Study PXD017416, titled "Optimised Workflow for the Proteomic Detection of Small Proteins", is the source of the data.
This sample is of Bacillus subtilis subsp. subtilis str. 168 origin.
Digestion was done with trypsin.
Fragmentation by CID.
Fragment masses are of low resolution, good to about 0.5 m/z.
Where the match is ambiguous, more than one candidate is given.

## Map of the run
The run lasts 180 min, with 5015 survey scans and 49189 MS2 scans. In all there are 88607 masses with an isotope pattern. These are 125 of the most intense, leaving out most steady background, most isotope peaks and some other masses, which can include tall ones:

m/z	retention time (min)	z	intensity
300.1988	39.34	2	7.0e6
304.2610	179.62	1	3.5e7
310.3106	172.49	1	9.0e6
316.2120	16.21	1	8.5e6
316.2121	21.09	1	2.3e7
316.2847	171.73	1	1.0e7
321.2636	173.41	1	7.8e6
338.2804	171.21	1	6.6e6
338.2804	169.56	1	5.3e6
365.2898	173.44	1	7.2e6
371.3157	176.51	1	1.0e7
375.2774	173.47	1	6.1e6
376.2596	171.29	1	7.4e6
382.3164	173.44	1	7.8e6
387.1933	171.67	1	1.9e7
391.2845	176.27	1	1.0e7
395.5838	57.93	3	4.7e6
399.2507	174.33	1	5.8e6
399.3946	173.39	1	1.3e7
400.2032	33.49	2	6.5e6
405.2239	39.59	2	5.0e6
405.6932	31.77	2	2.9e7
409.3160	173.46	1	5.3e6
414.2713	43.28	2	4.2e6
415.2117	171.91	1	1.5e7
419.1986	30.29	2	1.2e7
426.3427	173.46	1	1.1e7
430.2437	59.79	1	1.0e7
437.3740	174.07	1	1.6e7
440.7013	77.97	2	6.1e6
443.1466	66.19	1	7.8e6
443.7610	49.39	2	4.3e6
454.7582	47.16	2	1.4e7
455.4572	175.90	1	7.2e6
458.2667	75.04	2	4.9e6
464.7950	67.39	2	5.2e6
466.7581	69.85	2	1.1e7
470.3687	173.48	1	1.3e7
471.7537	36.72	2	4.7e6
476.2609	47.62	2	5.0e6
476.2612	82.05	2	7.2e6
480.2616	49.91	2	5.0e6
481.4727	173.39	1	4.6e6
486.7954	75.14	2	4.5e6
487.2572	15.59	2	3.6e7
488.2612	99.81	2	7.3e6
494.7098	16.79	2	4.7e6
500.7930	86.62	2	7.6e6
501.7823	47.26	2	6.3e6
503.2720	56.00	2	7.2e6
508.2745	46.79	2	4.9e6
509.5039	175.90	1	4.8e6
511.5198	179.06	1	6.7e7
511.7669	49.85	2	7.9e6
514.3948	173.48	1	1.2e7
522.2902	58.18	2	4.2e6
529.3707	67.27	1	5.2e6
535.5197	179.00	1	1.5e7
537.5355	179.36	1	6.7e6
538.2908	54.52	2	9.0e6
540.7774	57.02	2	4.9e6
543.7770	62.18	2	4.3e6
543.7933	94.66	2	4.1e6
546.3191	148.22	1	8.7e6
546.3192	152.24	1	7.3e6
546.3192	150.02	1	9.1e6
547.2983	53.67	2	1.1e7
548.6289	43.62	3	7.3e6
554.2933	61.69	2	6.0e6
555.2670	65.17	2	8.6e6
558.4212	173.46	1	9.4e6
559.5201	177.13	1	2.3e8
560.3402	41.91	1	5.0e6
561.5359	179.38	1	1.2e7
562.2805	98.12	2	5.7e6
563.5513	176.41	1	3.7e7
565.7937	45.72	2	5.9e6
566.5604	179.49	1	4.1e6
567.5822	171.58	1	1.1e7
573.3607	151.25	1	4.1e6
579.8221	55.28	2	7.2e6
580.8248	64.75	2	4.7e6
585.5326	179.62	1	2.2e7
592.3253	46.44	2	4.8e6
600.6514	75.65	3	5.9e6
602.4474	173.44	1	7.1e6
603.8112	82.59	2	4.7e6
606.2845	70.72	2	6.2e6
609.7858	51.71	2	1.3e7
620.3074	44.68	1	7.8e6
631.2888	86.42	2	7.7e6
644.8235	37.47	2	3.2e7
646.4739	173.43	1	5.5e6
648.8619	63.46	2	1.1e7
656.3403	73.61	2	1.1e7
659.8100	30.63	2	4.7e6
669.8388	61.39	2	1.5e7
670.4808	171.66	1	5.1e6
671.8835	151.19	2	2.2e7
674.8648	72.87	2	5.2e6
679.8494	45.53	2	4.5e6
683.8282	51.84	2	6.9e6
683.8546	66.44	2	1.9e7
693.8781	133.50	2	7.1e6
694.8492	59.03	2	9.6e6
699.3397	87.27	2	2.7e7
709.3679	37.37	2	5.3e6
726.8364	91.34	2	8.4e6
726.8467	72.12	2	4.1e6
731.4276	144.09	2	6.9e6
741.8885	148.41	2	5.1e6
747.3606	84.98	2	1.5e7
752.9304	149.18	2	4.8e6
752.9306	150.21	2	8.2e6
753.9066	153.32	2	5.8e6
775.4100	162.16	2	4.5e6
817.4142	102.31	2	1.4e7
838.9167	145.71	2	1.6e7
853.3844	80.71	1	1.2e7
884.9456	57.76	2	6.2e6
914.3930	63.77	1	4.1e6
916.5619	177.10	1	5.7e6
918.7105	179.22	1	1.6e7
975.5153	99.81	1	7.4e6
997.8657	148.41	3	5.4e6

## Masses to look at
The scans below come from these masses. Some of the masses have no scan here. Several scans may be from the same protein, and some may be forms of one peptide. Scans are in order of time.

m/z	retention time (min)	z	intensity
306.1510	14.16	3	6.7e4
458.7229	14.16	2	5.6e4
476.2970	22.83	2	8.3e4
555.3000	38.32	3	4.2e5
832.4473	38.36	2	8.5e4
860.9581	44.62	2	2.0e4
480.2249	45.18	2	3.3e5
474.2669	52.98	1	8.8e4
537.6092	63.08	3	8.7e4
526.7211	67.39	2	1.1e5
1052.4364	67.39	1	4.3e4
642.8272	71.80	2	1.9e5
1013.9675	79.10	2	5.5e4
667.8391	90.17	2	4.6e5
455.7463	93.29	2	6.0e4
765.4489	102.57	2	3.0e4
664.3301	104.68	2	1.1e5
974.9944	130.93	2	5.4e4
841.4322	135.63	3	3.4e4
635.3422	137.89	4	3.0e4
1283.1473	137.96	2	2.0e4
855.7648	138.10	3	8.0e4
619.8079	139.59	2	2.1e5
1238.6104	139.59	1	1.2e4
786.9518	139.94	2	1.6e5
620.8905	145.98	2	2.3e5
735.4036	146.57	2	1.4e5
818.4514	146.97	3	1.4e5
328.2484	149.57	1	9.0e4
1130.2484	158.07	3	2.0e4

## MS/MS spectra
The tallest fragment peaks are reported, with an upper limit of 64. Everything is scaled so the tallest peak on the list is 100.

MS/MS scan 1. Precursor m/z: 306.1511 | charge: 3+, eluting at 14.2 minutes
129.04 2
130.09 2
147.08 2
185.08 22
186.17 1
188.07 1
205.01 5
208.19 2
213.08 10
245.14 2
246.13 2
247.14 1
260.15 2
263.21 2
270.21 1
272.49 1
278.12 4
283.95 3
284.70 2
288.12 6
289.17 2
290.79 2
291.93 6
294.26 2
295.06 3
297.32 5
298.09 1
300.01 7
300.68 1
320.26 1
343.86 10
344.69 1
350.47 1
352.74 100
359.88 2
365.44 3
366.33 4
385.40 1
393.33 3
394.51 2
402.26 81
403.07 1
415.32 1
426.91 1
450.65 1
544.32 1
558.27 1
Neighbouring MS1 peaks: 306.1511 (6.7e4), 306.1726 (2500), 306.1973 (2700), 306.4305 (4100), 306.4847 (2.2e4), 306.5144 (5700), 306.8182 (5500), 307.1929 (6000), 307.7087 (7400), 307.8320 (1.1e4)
Best hit: LVC[Carbamidomethyl]EHMK
Posterior probability: 0.99
Peak identities: {"185.08": "a2+", "213.08": "b2+", "278.12": "y2+", "343.86": "y5-H2O++", "352.74": "y5++", "402.26": "y6++"}

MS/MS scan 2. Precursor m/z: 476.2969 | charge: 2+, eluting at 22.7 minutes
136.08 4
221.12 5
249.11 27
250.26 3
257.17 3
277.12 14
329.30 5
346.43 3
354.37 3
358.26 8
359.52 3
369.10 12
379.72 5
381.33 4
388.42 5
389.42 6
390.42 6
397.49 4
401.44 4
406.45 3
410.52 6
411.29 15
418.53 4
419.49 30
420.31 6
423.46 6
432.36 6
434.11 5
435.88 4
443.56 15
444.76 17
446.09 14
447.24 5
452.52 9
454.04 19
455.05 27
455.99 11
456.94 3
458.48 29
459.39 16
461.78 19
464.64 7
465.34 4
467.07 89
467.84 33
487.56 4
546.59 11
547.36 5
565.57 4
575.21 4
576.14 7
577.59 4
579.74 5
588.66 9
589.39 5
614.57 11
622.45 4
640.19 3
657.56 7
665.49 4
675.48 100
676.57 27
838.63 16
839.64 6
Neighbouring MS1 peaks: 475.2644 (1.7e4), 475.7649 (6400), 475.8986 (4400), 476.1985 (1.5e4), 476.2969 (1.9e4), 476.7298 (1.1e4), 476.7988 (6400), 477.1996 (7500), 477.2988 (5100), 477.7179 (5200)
Best hit: IYSTVLKK
Posterior probability: 0.98
Peak identities: {"136.08": "Imm-Y", "249.11": "a2+", "257.17": "y2-H2O+", "277.12": "b2+", "388.42": "y3+", "465.34": "b4+", "467.07": "precursor-H2O++", "487.56": "y4+", "588.66": "y5+", "657.56": "y6-H2O+", "675.48": "y6+", "676.57": "y6+ iso1", "838.63": "y7+", "839.64": "y7+ iso1"}

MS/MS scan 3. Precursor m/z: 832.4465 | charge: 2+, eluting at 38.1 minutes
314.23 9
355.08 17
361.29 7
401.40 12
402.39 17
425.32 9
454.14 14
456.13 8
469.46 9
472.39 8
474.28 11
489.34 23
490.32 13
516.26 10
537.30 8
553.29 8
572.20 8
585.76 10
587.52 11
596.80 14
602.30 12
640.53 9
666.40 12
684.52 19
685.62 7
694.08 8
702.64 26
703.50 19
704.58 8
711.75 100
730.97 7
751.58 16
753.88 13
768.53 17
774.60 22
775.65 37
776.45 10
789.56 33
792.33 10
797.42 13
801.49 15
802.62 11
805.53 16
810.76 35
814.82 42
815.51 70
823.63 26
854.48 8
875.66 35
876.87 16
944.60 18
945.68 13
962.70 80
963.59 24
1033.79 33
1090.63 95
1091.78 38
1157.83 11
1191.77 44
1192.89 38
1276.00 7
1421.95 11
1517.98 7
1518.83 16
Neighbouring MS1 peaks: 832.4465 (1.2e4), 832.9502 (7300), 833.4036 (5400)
Best hit: IETETGASTATISRVK
Posterior probability: 0.99
Peak identities: {"402.39": "y3+", "472.39": "y4-NH3+", "489.34": "y4+", "602.30": "y5+", "684.52": "b7-H2O+", "702.64": "b7+ or y14-H2O++", "711.75": "y14++", "774.60": "y7+", "789.56": "b8+", "823.63": "precursor-H2O++", "875.66": "y8+", "962.70": "y9+", "963.59": "y9+ iso1", "1033.79": "y10+", "1090.63": "y11+", "1091.78": "y11+ iso1", "1191.77": "y12+", "1192.89": "y12+ iso1", "1421.95": "y14+", "1517.98": "b15+"}

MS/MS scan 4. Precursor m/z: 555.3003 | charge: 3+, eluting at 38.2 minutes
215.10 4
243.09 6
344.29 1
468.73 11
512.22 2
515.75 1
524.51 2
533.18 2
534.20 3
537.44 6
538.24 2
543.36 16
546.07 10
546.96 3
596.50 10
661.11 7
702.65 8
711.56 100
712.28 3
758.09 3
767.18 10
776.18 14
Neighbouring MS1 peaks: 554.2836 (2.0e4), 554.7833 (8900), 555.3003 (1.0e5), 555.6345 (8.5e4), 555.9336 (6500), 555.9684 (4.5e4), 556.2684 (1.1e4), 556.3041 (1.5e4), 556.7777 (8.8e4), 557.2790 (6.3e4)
Best hit: IETETGASTATISRVK
Posterior probability: 0.90
Peak identities: {"215.10": "a2+", "243.09": "b2+", "344.29": "b3+", "468.73": "y14-H2O+++", "546.07": "y11++", "596.50": "y12++", "661.11": "y13++", "711.56": "y14++", "767.18": "y15-H2O++", "776.18": "y15++"}

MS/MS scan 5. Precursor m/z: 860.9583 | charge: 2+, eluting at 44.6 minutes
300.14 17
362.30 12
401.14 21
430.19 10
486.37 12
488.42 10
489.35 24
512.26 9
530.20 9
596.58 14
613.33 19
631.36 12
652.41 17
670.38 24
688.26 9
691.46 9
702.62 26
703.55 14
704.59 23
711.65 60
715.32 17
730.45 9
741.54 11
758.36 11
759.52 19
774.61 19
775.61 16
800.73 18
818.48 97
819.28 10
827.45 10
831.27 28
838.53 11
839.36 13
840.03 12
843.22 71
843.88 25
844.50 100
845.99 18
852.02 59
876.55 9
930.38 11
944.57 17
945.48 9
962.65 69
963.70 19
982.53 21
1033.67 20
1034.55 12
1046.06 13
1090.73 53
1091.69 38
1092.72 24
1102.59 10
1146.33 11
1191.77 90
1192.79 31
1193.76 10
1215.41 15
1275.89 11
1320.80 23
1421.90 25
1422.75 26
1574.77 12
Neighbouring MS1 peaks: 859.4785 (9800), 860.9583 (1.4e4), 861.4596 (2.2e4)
Relative to scan 4, the neutral mass is about 57.02 Da heavier. Shared peaks include scan 4's y12++ and y14++. Moved by the same mass: scan 4's b2+ to 300.14, b3+ to 401.14.
Best hit: [Carbamidomethyl]-IETETGASTATISRVK
Posterior probability: 0.85
Also possible: anything else (0.15)
Peak identities: {"300.14": "b2+", "401.14": "b3+", "489.35": "y4+", "512.26": "b4-H2O+", "530.20": "b4+", "596.58": "y12++", "613.33": "b5-H2O+", "631.36": "b5+", "670.38": "b6-H2O+", "688.26": "b6+", "703.55": "y6+", "711.65": "y14++", "759.52": "b7+", "774.61": "y7+", "818.48": "a8+", "852.02": "precursor-H2O++", "962.65": "y9+", "963.70": "y9+ iso1", "1033.67": "y10+", "1034.55": "y10+ iso1", "1090.73": "y11+", "1091.69": "y11+ iso1", "1191.77": "y12+", "1192.79": "y12+ iso1", "1320.80": "y13+", "1421.90": "y14+", "1422.75": "y14+ iso1", "1574.77": "b15+"}

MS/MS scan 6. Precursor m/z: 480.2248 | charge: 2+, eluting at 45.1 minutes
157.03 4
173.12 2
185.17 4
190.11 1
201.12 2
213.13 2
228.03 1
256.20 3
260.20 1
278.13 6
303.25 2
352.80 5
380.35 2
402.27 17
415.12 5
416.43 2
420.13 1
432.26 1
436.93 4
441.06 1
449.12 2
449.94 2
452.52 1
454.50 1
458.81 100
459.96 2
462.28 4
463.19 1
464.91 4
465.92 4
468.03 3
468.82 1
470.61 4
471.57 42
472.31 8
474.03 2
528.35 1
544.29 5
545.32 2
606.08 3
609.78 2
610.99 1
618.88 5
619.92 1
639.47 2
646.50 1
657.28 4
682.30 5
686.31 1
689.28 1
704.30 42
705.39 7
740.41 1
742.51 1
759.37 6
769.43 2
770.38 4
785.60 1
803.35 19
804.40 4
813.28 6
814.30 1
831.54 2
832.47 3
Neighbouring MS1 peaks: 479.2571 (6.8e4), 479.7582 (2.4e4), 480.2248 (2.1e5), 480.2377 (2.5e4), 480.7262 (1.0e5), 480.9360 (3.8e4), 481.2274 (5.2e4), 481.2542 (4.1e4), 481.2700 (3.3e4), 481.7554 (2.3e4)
Compared with scan 1, this peptide measures about 43.00 Da heavier. Shared peaks include that scan's y2+, y5++ and y6++. Moved by the same mass: that scan's b2+ to 256.20.
Best hit: [Carbamyl]-LVC[Carbamidomethyl]EHMK
Posterior probability: 0.85
Also possible: anything else (0.15)
Peak identities: {"157.03": "b1+", "256.20": "b2+", "278.13": "y2+", "352.80": "y5++", "402.27": "y6++", "415.12": "y3+", "471.57": "precursor-H2O++", "544.29": "y4+", "682.30": "b5+", "704.30": "y5+", "705.39": "y5+ iso1", "803.35": "y6+", "804.40": "y6+ iso1", "813.28": "b6+", "814.30": "b6+ iso1"}

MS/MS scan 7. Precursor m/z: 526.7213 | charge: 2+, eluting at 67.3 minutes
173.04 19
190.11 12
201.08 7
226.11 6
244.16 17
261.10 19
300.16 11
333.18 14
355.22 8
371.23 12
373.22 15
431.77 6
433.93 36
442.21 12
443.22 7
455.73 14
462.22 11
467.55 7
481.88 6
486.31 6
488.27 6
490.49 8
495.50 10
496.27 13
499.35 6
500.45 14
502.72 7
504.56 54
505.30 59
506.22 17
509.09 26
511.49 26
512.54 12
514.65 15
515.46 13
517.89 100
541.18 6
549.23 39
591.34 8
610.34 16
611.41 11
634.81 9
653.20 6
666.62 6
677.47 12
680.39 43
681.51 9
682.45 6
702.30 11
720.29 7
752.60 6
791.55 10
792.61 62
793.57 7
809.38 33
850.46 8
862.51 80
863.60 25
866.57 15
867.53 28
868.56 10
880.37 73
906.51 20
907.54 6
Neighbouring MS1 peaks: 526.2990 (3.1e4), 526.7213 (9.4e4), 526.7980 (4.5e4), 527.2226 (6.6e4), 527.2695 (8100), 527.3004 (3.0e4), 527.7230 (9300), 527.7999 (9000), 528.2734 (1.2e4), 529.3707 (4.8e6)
Best hit: [Carbamyl]-EAEMSEWK
Posterior probability: 0.85
Also possible: anything else (0.15)
Peak identities: {"173.04": "b1+", "226.11": "b2-H2O+", "244.16": "b2+", "333.18": "y2+", "355.22": "b3-H2O+", "373.22": "b3+", "462.22": "y3+", "486.31": "b4-H2O+", "517.89": "precursor-H2O++", "549.23": "y4+", "591.34": "b5+", "680.39": "y5+", "681.51": "y5+ iso1", "702.30": "b6-H2O+", "720.29": "b6+", "809.38": "y6+", "880.37": "y7+", "906.51": "b7+", "907.54": "b7+ iso1"}

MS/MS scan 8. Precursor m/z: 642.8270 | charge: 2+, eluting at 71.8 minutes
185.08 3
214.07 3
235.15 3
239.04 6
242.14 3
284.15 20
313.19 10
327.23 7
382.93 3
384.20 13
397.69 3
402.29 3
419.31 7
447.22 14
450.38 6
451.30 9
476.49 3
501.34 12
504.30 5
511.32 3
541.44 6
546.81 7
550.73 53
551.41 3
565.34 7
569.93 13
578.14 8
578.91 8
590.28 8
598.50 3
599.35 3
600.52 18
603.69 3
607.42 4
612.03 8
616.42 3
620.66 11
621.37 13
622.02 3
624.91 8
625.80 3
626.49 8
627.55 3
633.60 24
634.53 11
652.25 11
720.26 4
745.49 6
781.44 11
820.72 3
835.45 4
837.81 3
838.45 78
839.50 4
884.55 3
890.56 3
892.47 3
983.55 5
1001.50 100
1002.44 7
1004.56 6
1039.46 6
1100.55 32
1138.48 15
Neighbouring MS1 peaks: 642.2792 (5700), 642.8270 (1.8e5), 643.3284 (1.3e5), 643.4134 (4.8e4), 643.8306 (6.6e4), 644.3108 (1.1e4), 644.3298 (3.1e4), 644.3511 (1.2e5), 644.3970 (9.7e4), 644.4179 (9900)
Best hit: ALVYGESDGFVK
Posterior probability: 0.99
Peak identities: {"185.08": "b2+", "284.15": "b3+", "419.31": "a4+", "447.22": "b4+", "450.38": "y4+", "501.34": "y9++", "504.30": "b5+", "550.73": "y10++", "565.34": "y5+", "607.42": "y11++", "652.25": "y6+", "720.26": "b7+", "781.44": "y7+", "835.45": "b8+", "838.45": "y8+", "839.50": "y8+ iso1", "892.47": "b9+", "983.55": "y9-H2O+", "1001.50": "y9+", "1002.44": "y9+ iso1", "1039.46": "b10+", "1100.55": "y10+", "1138.48": "b11+"}

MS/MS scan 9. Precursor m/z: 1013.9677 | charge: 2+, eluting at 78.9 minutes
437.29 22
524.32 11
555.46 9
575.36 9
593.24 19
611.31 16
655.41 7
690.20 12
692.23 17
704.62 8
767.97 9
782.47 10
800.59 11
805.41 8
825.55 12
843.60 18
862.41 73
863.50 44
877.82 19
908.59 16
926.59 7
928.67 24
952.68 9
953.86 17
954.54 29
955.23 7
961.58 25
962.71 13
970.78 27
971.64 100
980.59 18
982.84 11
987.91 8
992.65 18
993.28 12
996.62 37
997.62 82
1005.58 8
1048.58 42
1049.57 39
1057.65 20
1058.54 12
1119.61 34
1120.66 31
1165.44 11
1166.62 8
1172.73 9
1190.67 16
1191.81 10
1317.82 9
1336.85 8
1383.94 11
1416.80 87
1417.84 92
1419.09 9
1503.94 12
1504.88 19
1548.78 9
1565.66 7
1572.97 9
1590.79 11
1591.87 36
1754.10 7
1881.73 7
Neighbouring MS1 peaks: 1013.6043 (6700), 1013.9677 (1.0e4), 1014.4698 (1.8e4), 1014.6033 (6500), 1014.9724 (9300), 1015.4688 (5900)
Best hit: C[Carbamidomethyl]IYSSPEAASVGLTEDEAK
Posterior probability: 0.99
Peak identities: {"437.29": "b3+", "524.32": "b4+", "593.24": "b5-H2O+", "611.31": "b5+", "690.20": "b6-H2O+", "692.23": "y6+", "805.41": "y7+", "862.41": "y8+", "863.50": "y8+ iso1", "877.82": "y17++", "908.59": "b8+", "961.58": "y9+", "962.71": "y9+ iso1", "1048.58": "y10+", "1119.61": "y11+", "1165.44": "b11+", "1166.62": "b11+ iso1", "1190.67": "y12+", "1191.81": "y12+ iso1", "1416.80": "y14+", "1417.84": "y14+ iso1", "1503.94": "y15+", "1565.66": "b15+", "1590.79": "y16+", "1754.10": "y17+"}

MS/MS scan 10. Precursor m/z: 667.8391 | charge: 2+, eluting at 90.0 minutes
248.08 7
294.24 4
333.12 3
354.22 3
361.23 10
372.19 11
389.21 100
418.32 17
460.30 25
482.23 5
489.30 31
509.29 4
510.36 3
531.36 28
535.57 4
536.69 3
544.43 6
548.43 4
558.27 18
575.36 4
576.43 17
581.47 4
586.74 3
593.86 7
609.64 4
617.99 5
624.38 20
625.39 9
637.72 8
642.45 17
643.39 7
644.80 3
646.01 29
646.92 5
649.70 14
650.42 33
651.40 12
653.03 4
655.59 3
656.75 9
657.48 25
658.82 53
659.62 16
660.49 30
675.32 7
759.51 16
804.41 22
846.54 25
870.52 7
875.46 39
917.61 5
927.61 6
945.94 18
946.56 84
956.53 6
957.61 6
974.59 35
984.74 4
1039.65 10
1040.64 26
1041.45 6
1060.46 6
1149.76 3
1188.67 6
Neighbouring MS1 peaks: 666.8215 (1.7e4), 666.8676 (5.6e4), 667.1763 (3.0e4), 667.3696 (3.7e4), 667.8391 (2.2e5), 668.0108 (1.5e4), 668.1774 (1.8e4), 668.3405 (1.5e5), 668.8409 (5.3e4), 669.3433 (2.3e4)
Best hit: [Carbamyl]-GFIGASVEAANQK
Posterior probability: 0.90
Peak identities: {"248.08": "b2+", "361.23": "b3+", "372.19": "y3-NH3+", "389.21": "y3+", "418.32": "b4+", "460.30": "y4+", "489.30": "b5+", "531.36": "y5+", "544.43": "y11++", "548.43": "a6+", "558.27": "b6-H2O+", "576.43": "b6+", "617.99": "y12++", "642.45": "y6-H2O+", "657.48": "b7-H2O+", "658.82": "precursor-H2O++", "660.49": "y6+", "675.32": "b7+", "759.51": "y7+", "804.41": "b8+", "846.54": "y8+", "875.46": "b9+", "917.61": "y9+", "946.56": "b10+", "956.53": "y10-H2O+", "974.59": "y10+", "1060.46": "b11+", "1188.67": "b12+"}

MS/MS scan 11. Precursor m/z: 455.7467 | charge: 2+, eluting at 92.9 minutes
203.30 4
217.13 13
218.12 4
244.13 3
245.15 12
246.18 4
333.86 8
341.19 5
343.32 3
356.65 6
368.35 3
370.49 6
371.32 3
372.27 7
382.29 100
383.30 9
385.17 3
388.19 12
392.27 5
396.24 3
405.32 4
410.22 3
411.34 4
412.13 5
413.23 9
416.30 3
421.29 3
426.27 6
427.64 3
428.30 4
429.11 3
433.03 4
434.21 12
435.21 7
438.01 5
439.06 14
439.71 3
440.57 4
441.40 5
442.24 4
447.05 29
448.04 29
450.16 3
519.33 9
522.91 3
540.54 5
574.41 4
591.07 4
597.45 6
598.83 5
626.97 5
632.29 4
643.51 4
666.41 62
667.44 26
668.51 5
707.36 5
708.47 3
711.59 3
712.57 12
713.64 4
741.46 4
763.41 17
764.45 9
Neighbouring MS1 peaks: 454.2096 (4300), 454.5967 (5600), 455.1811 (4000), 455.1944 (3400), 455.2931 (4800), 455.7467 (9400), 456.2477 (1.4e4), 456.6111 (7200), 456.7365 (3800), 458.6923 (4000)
Best hit: FPFMAIGK
Posterior probability: 0.99
Peak identities: {"217.13": "a2+", "245.15": "b2+", "382.29": "y7++", "388.19": "y4+", "392.27": "b3+", "447.05": "precursor-H2O++", "519.33": "y5+", "666.41": "y6+", "667.44": "y6+ iso1", "707.36": "b6+", "763.41": "y7+", "764.45": "b7+"}

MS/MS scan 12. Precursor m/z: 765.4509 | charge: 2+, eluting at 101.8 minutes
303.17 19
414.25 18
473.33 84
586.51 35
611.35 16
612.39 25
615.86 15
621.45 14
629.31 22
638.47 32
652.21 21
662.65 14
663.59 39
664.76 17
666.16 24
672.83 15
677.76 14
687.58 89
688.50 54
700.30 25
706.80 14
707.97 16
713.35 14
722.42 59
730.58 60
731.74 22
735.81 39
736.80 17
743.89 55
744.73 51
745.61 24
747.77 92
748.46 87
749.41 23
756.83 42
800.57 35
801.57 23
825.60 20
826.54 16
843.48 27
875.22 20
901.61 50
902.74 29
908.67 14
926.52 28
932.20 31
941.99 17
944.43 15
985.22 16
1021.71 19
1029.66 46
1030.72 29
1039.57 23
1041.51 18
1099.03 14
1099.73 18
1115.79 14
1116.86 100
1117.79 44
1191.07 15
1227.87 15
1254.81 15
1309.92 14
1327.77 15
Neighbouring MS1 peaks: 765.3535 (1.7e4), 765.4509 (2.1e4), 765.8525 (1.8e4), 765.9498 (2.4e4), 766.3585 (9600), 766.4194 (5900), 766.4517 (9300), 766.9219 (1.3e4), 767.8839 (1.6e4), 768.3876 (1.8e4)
Best hit: VSNLSQTITIGLVGK
Posterior probability: 0.99
Peak identities: {"303.17": "y3+", "414.25": "b4+", "473.33": "y5+", "586.51": "y6+", "611.35": "b6-H2O+", "612.39": "b6-NH3+", "629.31": "b6+", "687.58": "y7+", "713.35": "b7-NH3+", "756.83": "precursor-H2O++", "800.57": "y8+", "801.57": "y8+ iso1", "843.48": "b8+", "901.61": "y9+", "902.74": "y9+ iso1", "926.52": "b9-H2O+", "944.43": "b9+", "1029.66": "y10+", "1030.72": "y10+ iso1", "1039.57": "b10-H2O+", "1116.86": "y11+", "1117.79": "y11+ iso1", "1227.87": "b12+"}

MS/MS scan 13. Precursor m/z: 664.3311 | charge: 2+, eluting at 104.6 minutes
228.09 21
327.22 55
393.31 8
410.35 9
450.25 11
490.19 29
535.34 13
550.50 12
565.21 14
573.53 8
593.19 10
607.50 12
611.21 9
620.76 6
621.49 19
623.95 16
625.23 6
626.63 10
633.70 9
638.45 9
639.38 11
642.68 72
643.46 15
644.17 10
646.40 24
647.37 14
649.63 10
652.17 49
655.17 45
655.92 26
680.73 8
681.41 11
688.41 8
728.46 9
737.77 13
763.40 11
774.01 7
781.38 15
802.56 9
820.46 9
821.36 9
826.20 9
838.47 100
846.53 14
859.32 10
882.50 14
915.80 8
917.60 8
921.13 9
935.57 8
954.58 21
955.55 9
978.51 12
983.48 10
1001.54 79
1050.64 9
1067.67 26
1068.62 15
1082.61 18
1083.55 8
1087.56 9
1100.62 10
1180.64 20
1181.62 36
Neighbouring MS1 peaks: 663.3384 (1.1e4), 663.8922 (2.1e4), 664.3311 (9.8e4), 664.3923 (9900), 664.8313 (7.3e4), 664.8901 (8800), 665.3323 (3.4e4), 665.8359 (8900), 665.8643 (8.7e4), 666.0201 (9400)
Compared with scan 8, the neutral mass is about 43.01 Da heavier. Recurring here: that scan's y4+, y5+, y6+, y7+, y8+, y9+, y10+ and y11++. Shifted by that mass: scan 8's b2+ to 228.09, b3+ to 327.22, b4+ to 490.19, b7+ to 763.40, b9+ to 935.57.
Best hit: [Carbamyl]-ALVYGESDGFVK
Posterior probability: 0.85
Also possible: anything else (0.15)
Peak identities: {"228.09": "b2+", "327.22": "b3+", "393.31": "y3+", "450.25": "y4+", "490.19": "b4+", "565.21": "y5+", "607.50": "y11++", "652.17": "y6+", "655.17": "precursor-H2O++", "763.40": "b7+", "781.38": "y7+", "838.47": "y8+", "917.60": "b9-H2O+", "935.57": "b9+", "983.48": "y9-H2O+", "1001.54": "y9+", "1082.61": "b10+ or y10-H2O+", "1100.62": "y10+", "1181.62": "b11+"}

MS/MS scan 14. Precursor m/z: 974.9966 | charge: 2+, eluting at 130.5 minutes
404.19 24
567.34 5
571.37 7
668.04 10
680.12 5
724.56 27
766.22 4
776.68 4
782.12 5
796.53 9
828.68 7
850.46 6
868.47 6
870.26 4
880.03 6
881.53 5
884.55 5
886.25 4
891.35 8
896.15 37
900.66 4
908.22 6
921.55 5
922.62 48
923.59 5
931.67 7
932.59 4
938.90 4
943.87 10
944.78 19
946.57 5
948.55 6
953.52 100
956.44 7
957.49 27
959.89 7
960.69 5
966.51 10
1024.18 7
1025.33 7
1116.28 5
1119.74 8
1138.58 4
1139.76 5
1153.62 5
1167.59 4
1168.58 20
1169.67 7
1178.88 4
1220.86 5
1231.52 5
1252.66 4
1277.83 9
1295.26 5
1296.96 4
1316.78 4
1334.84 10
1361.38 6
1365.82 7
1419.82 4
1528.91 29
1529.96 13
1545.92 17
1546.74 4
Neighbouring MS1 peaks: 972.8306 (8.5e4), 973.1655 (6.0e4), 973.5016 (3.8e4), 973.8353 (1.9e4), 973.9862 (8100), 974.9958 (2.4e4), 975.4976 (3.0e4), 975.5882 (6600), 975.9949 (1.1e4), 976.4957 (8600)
Best hit: [Carbamyl]-DVEDLGGTLRLGLYPC[Carbamidomethyl]K
Posterior probability: 0.85
Also possible: anything else (0.15)
Peak identities: {"404.19": "y3+", "567.34": "y4+", "668.04": "y12++", "724.56": "y13++", "782.12": "y14++", "850.46": "y7+", "896.15": "y16++", "1119.74": "y9+", "1220.86": "y10+", "1252.66": "b12-NH3+", "1277.83": "y11+", "1316.78": "y12-H2O+", "1334.84": "y12+", "1365.82": "b13-NH3+", "1528.91": "b14-NH3+", "1529.96": "b14-NH3+ iso1", "1545.92": "b14+", "1546.74": "b14+ iso1"}

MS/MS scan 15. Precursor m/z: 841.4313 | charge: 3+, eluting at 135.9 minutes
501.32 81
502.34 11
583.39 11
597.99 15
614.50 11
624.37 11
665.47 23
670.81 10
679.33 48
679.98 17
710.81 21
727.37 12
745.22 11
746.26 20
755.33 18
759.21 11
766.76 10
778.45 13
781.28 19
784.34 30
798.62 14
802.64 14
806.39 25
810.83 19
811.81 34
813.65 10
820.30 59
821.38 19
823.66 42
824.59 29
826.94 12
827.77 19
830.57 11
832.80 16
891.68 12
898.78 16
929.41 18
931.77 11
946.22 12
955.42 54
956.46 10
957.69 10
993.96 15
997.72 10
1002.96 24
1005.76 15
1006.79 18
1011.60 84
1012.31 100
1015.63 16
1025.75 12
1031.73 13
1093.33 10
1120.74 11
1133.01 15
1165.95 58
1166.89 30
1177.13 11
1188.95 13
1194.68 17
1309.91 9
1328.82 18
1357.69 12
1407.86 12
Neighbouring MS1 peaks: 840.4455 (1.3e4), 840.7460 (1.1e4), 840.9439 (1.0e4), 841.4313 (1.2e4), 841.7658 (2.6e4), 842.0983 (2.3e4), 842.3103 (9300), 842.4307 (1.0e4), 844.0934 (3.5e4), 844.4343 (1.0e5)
Best hit: GAHSAEIDPSTQYPIIDLLPEQK
Posterior probability: 0.90
Peak identities: {"501.32": "y4+", "502.34": "y4+ iso1", "583.39": "y10++", "597.99": "b12++", "614.50": "y5+", "679.33": "b13++", "727.37": "y6+", "781.28": "b8+", "784.34": "b15++", "898.78": "b17++", "929.41": "y16++", "955.42": "y8+ or b18++", "1011.60": "b19++", "1165.95": "y10+", "1166.89": "y10+ iso1", "1188.95": "b22++ or y21-H2O++", "1194.68": "b12+", "1328.82": "y11+", "1357.69": "b13+"}

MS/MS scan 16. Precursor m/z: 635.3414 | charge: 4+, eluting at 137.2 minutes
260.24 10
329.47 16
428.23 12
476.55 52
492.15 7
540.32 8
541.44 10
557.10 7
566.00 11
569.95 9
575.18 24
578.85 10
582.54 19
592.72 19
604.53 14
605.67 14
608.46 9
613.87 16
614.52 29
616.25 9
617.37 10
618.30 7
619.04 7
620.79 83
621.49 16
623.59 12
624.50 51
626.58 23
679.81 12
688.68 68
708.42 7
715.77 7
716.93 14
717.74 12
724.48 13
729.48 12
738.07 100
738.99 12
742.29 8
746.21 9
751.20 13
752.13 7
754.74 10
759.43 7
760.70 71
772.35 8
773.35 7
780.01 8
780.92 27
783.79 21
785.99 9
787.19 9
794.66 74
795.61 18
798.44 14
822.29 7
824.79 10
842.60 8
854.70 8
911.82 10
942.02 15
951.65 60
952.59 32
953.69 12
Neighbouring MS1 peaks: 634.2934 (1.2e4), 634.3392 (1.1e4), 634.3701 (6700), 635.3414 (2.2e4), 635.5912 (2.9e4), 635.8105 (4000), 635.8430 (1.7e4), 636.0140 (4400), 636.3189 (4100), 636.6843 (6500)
Best hit: [Carbamyl]-ERRGDYLGGTVQVIPHITNELK
Posterior probability: 0.55
Also possible: anything else (0.45)
Peak identities: {"260.24": "y2+", "329.47": "b5++ or b2+", "476.55": "y8++", "575.18": "b10++", "604.53": "y5+", "624.50": "b11++", "688.68": "b12++", "738.07": "b13++", "760.70": "b20+++", "794.66": "b14++", "854.70": "y7+", "911.82": "b16++", "942.02": "y17++", "951.65": "y8+", "952.59": "y8+ iso1"}

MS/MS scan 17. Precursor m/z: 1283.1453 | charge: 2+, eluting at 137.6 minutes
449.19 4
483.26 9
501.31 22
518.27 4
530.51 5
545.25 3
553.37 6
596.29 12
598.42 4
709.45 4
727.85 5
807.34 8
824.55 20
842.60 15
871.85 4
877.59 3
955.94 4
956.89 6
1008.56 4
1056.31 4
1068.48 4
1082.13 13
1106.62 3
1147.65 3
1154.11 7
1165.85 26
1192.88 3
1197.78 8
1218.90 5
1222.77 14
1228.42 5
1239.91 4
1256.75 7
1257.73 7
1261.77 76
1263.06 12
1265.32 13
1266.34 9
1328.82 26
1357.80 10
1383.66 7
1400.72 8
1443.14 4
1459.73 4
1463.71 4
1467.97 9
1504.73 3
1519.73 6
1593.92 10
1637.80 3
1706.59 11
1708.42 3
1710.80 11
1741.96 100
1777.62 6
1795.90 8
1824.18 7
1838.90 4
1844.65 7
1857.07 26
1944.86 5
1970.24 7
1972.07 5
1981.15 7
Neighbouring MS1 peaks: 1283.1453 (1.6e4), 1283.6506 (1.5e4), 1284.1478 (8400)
Against scan 15, this peptide measures about 43.00 Da heavier. The peaks in common include that scan's y4+, y10+ and y11+. Moved by the same mass: that scan's b13+ to 1400.72.
Best hit: [Carbamyl]-GAHSAEIDPSTQYPIIDLLPEQK
Posterior probability: 0.75
Also possible: anything else (0.25)
Peak identities: {"449.19": "b5-H2O+", "483.26": "y4-H2O+", "501.31": "y4+", "596.29": "b6+", "709.45": "b7+", "824.55": "y7-H2O+ or b8+", "842.60": "y7+", "1008.56": "b10+", "1165.85": "y10+", "1197.78": "y21++", "1328.82": "y11+", "1383.66": "b13-NH3+", "1400.72": "b13+", "1593.92": "b15-NH3+", "1741.96": "y15+", "1838.90": "b17+", "1857.07": "y16+", "1970.24": "y17+"}

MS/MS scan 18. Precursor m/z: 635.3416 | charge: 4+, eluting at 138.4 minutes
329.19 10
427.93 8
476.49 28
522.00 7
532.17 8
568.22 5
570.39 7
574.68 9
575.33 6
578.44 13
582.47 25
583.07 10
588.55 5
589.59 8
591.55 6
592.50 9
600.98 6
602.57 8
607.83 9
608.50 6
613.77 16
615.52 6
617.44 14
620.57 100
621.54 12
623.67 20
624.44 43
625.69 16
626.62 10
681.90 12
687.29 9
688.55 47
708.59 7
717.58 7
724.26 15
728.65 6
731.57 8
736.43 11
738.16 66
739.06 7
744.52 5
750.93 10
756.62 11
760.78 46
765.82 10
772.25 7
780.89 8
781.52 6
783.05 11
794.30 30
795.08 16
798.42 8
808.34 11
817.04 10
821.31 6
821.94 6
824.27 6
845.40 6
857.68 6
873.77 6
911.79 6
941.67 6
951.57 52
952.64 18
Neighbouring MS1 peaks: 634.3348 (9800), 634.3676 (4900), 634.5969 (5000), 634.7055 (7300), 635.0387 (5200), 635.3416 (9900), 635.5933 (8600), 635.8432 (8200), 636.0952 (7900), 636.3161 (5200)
Best hit: [Carbamyl]-ERRGDYLGGTVQVIPHITNELK
Posterior probability: 0.70
Also possible: anything else (0.30)
Peak identities: {"329.19": "b2+", "476.49": "y8++", "574.68": "b10++", "582.47": "y10++", "624.44": "b11++", "688.55": "b12++", "738.16": "b13++", "760.78": "b20+++", "794.30": "b14++ or y15-H2O++", "798.42": "b21+++", "941.67": "y17++", "951.57": "y8+", "952.64": "y8+ iso1"}

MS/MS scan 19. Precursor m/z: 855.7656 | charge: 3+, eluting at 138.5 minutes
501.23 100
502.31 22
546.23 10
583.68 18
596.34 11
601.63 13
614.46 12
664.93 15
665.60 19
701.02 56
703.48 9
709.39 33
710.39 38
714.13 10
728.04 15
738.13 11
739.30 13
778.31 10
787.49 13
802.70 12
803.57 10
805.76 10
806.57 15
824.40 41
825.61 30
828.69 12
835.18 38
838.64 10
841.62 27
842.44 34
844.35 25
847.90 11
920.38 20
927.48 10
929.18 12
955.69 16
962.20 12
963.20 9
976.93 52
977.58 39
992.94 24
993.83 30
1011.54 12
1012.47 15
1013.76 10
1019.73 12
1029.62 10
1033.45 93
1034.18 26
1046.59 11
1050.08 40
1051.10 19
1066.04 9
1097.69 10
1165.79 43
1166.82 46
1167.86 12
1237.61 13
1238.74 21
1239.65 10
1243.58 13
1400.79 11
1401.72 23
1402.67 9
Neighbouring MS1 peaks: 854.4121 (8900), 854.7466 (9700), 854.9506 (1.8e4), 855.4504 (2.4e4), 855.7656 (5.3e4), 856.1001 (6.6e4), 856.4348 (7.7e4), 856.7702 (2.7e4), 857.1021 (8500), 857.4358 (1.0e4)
Against scan 15, this peptide measures about 43.00 Da heavier. Shared peaks include scan 15's y4+, y5+, y10+, y10++ and y16++. Moved by the same mass, divided by the ion's charge: scan 15's b8+ to 824.40, b12+ to 1237.61, b13+ to 1400.79, b13++ to 701.02, b19++ to 1033.45.
Best hit: [Carbamyl]-GAHSAEIDPSTQYPIIDLLPEQK
Posterior probability: 0.70
Also possible: anything else (0.30)
Peak identities: {"501.23": "y4+", "502.31": "y4+ iso1", "583.68": "y10++", "596.34": "b6+ or y5-H2O+", "614.46": "y5+", "664.93": "y11++", "701.02": "b13++", "709.39": "b7+", "824.40": "b8+", "842.44": "y7+", "929.18": "y16++", "955.69": "y8+", "976.93": "b18++", "1033.45": "b19++", "1050.08": "y18++", "1165.79": "y10+", "1237.61": "b12+", "1400.79": "b13+"}

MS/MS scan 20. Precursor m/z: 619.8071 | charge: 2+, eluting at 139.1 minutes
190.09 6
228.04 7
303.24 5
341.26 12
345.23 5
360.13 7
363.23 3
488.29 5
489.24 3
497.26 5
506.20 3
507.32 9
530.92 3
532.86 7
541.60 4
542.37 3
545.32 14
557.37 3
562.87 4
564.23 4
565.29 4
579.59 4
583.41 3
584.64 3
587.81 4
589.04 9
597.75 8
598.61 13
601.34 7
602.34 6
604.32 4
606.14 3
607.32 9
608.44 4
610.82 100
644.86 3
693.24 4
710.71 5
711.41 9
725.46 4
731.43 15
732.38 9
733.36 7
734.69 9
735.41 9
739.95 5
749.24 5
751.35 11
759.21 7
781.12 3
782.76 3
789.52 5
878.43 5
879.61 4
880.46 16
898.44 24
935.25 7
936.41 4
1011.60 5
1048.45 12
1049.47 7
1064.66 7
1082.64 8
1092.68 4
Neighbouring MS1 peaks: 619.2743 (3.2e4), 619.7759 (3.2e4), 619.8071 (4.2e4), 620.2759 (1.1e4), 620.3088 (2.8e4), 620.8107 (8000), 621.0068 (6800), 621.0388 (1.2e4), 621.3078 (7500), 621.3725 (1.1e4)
Best hit: [Carbamyl]-IALFC[Carbamidomethyl]DIDTK
Posterior probability: 0.90
Peak identities: {"341.26": "b3+", "345.23": "y3-H2O+", "363.23": "y3+", "488.29": "b4+", "610.82": "precursor-H2O++", "735.41": "a6+", "751.35": "y6+", "880.46": "y7-H2O+", "898.44": "y7+", "1011.60": "y8+", "1082.64": "y9+", "1092.68": "b9+"}

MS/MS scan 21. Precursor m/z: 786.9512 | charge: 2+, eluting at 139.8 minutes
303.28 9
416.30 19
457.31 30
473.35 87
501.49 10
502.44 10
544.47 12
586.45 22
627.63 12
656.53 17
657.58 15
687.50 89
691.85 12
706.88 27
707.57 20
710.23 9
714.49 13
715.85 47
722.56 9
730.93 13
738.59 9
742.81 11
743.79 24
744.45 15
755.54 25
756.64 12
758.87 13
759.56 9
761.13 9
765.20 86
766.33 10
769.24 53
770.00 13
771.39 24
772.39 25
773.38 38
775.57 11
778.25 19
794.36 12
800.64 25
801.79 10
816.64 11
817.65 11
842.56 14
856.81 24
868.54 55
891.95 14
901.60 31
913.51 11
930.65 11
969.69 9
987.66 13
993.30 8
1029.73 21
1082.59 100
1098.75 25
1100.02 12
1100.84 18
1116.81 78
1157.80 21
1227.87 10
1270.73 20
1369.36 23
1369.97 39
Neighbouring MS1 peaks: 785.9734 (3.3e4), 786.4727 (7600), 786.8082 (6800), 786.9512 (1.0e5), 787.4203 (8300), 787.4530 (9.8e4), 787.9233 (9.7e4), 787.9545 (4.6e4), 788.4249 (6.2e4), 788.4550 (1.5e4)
Relative to scan 12, the neutral mass is about 43.00 Da heavier. Recurring here: that scan's y3+, y5+, y6+, y7+, y8+, y9+, y10+ and y11+. Moved by the same mass: that scan's b4+ to 457.31, b9+ to 987.66, b12+ to 1270.73.
Best hit: [Carbamyl]-VSNLSQTITIGLVGK
Posterior probability: 0.90
Peak identities: {"303.28": "y3+", "416.30": "y4+", "457.31": "b4+", "473.35": "y5+", "544.47": "b5+", "586.45": "y6+", "687.50": "y7+", "715.85": "y14++", "773.38": "b7+", "778.25": "precursor-H2O++", "800.64": "y8+", "801.79": "y8+ iso1", "868.54": "b8-H2O+", "901.60": "y9+", "987.66": "b9+", "1029.73": "y10+", "1082.59": "b10-H2O+", "1098.75": "y11-H2O+", "1116.81": "y11+", "1157.80": "b11+", "1270.73": "b12+", "1369.97": "b13+"}

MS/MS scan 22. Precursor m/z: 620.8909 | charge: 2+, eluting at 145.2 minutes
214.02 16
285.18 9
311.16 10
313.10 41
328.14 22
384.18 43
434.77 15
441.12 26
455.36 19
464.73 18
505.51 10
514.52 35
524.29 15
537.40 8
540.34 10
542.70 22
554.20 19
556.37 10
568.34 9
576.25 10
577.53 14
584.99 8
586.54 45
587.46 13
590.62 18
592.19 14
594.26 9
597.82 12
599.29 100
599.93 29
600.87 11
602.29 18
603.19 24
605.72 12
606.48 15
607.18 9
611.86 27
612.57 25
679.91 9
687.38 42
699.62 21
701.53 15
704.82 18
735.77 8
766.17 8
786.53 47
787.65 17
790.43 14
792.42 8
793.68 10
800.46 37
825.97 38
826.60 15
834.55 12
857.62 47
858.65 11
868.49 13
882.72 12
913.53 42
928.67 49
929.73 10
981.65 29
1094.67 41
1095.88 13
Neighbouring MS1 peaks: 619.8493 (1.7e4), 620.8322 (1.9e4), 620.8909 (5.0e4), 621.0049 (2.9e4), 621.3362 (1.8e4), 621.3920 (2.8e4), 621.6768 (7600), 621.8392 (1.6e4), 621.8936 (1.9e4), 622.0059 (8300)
Best hit: [Carbamyl]-GIVAASLGRLLK
Posterior probability: 0.75
Also possible: anything else (0.25)
Peak identities: {"214.02": "b2+", "285.18": "a3+", "313.10": "b3+", "384.18": "b4+", "455.36": "b5+", "514.52": "y10++", "524.29": "b6-H2O+", "586.54": "y5+", "587.46": "y5+ iso1", "611.86": "precursor-H2O++", "699.62": "y6+", "786.53": "y7+", "787.65": "y7+ iso1", "857.62": "y8+", "858.65": "y8+ iso1", "868.49": "b9+", "928.67": "y9+", "929.73": "y9+ iso1", "981.65": "b10+", "1094.67": "b11+"}

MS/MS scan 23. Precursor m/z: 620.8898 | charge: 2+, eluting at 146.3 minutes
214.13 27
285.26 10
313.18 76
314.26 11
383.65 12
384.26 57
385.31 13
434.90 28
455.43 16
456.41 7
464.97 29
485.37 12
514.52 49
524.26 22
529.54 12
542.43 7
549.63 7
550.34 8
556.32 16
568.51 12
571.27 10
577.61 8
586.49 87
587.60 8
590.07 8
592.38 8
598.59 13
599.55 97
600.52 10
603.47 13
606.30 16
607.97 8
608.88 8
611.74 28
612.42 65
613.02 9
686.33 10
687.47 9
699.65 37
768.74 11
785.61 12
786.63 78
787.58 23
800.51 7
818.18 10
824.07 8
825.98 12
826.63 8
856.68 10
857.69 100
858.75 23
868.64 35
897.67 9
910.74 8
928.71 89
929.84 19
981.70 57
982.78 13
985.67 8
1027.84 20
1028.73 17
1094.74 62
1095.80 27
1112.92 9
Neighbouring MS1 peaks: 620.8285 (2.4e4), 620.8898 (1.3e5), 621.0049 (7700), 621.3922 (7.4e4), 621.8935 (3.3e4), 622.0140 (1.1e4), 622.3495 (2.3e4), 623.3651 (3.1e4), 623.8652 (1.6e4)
Best hit: [Carbamyl]-GIVAASLGRLLK
Posterior probability: 0.85
Also possible: anything else (0.15)
Peak identities: {"214.13": "b2+", "285.26": "a3+", "313.18": "b3+", "384.26": "b4+", "385.31": "b4+ iso1", "434.90": "b9++", "455.43": "b5+", "464.97": "y9++", "514.52": "y10++", "529.54": "y4+", "542.43": "b6+", "568.51": "y5-H2O+", "571.27": "y11++", "586.49": "y5+", "587.60": "y5+ iso1", "699.65": "y6+", "786.63": "y7+", "787.58": "y7+ iso1", "857.69": "y8+", "858.75": "y8+ iso1", "868.64": "b9+", "910.74": "y9-H2O+", "928.71": "y9+", "929.84": "y9+ iso1", "981.70": "b10+", "982.78": "b10+ iso1", "1027.84": "y10+", "1094.74": "b11+", "1095.80": "b11+ iso1"}

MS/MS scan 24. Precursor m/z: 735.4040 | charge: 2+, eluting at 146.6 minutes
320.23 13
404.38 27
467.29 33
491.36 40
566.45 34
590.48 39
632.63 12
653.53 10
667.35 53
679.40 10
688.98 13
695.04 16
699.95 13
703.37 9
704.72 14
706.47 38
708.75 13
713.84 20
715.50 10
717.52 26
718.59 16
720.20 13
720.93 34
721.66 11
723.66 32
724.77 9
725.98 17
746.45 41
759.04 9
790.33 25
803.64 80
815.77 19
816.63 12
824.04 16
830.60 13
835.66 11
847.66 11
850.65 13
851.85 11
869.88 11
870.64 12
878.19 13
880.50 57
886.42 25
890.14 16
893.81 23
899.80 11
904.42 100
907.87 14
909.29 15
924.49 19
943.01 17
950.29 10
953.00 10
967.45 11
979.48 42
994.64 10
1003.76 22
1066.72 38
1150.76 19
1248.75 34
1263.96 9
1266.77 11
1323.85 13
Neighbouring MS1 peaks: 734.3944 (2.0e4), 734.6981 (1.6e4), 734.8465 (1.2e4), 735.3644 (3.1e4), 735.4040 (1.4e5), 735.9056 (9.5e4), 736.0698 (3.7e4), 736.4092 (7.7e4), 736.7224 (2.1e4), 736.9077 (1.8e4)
Best hit: [Carbamyl]-YIFVTGGVVSSLGK
Posterior probability: 0.90
Peak identities: {"320.23": "b2+", "404.38": "y4+", "467.29": "b3+", "491.36": "y5+", "566.45": "b4+", "590.48": "y6+", "632.63": "y13++", "667.35": "b5+", "706.47": "b6-H2O+", "746.45": "y8+", "803.64": "y9+", "880.50": "b8+", "904.42": "y10+", "979.48": "b9+", "1003.76": "y11+", "1066.72": "b10+", "1150.76": "y12+", "1248.75": "b12-H2O+", "1263.96": "y13+", "1266.77": "b12+", "1323.85": "b13+"}

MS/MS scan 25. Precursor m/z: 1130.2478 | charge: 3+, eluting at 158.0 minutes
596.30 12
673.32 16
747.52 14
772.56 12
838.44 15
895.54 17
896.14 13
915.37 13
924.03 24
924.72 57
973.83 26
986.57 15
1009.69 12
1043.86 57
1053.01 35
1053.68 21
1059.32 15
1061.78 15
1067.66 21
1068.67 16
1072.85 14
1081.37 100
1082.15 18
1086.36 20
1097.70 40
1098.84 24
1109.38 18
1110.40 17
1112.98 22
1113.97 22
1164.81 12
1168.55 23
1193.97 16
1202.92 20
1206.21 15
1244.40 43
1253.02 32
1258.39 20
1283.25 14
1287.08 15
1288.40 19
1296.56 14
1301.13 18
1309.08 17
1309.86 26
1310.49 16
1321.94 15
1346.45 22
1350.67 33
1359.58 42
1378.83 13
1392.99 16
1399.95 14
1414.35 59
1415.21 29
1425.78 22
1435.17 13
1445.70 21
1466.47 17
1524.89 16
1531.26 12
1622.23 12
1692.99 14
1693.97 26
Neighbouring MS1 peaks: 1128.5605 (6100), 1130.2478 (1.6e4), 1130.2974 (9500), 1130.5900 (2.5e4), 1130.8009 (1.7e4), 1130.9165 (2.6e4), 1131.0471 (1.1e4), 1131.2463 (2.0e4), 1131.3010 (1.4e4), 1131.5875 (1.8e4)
Best hit: [Carbamyl]-ETNADVVITEIGGTVGDIESLPFLEAIRQMK
Posterior probability: 0.30
Also possible: anything else (0.70)
Peak identities: {"673.32": "b6+", "895.54": "y15++", "924.03": "y16++", "973.83": "y17++", "986.57": "b9+", "1053.01": "y19++", "1081.37": "y20++", "1253.02": "y23++", "1309.08": "y24++", "1414.35": "b27++", "1425.78": "b14-H2O+", "1622.23": "b30++"}

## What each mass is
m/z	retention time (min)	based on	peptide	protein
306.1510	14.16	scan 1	LVC[Carbamidomethyl]EHMK	pyrG
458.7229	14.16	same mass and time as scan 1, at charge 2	LVC[Carbamidomethyl]EHMK	pyrG
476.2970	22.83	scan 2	IYSTVLKK	pyrG
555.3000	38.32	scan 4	IETETGASTATISRVK	yerC
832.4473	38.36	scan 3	IETETGASTATISRVK	yerC
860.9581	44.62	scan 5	[Carbamidomethyl]-IETETGASTATISRVK	yerC
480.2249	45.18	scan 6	[Carbamyl]-LVC[Carbamidomethyl]EHMK	pyrG
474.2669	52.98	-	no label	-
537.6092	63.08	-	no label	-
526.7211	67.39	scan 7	[Carbamyl]-EAEMSEWK	pyrG
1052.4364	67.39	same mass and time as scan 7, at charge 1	[Carbamyl]-EAEMSEWK	pyrG
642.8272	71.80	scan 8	ALVYGESDGFVK	bfmBC
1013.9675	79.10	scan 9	C[Carbamidomethyl]IYSSPEAASVGLTEDEAK	bfmBC
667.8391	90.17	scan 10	[Carbamyl]-GFIGASVEAANQK	pyrG
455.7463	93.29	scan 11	FPFMAIGK	bfmBC
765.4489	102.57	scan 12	VSNLSQTITIGLVGK	pyrG
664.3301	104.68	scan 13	[Carbamyl]-ALVYGESDGFVK	bfmBC
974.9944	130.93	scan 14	[Carbamyl]-DVEDLGGTLRLGLYPC[Carbamidomethyl]K	pyrG
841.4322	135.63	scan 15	GAHSAEIDPSTQYPIIDLLPEQK	pyrG
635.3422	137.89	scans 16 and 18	[Carbamyl]-ERRGDYLGGTVQVIPHITNELK (uncertain)	pyrG, if the peptide is right
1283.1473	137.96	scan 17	[Carbamyl]-GAHSAEIDPSTQYPIIDLLPEQK (uncertain)	pyrG, if the peptide is right
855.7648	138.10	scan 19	[Carbamyl]-GAHSAEIDPSTQYPIIDLLPEQK (uncertain)	pyrG, if the peptide is right
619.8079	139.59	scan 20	[Carbamyl]-IALFC[Carbamidomethyl]DIDTK	pyrG
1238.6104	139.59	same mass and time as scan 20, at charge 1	[Carbamyl]-IALFC[Carbamidomethyl]DIDTK	pyrG
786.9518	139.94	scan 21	[Carbamyl]-VSNLSQTITIGLVGK	pyrG
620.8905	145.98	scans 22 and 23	[Carbamyl]-GIVAASLGRLLK	pyrG
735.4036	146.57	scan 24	[Carbamyl]-YIFVTGGVVSSLGK	pyrG
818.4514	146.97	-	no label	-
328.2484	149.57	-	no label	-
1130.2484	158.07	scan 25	[Carbamyl]-ETNADVVITEIGGTVGDIESLPFLEAIRQMK (only a guess)	pyrG, if the peptide is right

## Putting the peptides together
- Scans 1, 2, 6, 7, 10, 12, 14, 15, 20, 21, 23 and 24: 10 peptides of CTP synthase (pyrG, P13242). These scans cover residues 4-29, 94-101, 225-234, 260-266, 271-278, 284-298, 400-439 and 523-535 of its 535 residues. Scans 16, 17, 18, 19, 22 and 25 may belong here too.
- Scans 8, 9, 11 and 13: 3 peptides of Dihydrolipoyl dehydrogenase (bfmBC, P54533). These scans cover residues 358-376 and 387-406 of its 474 residues.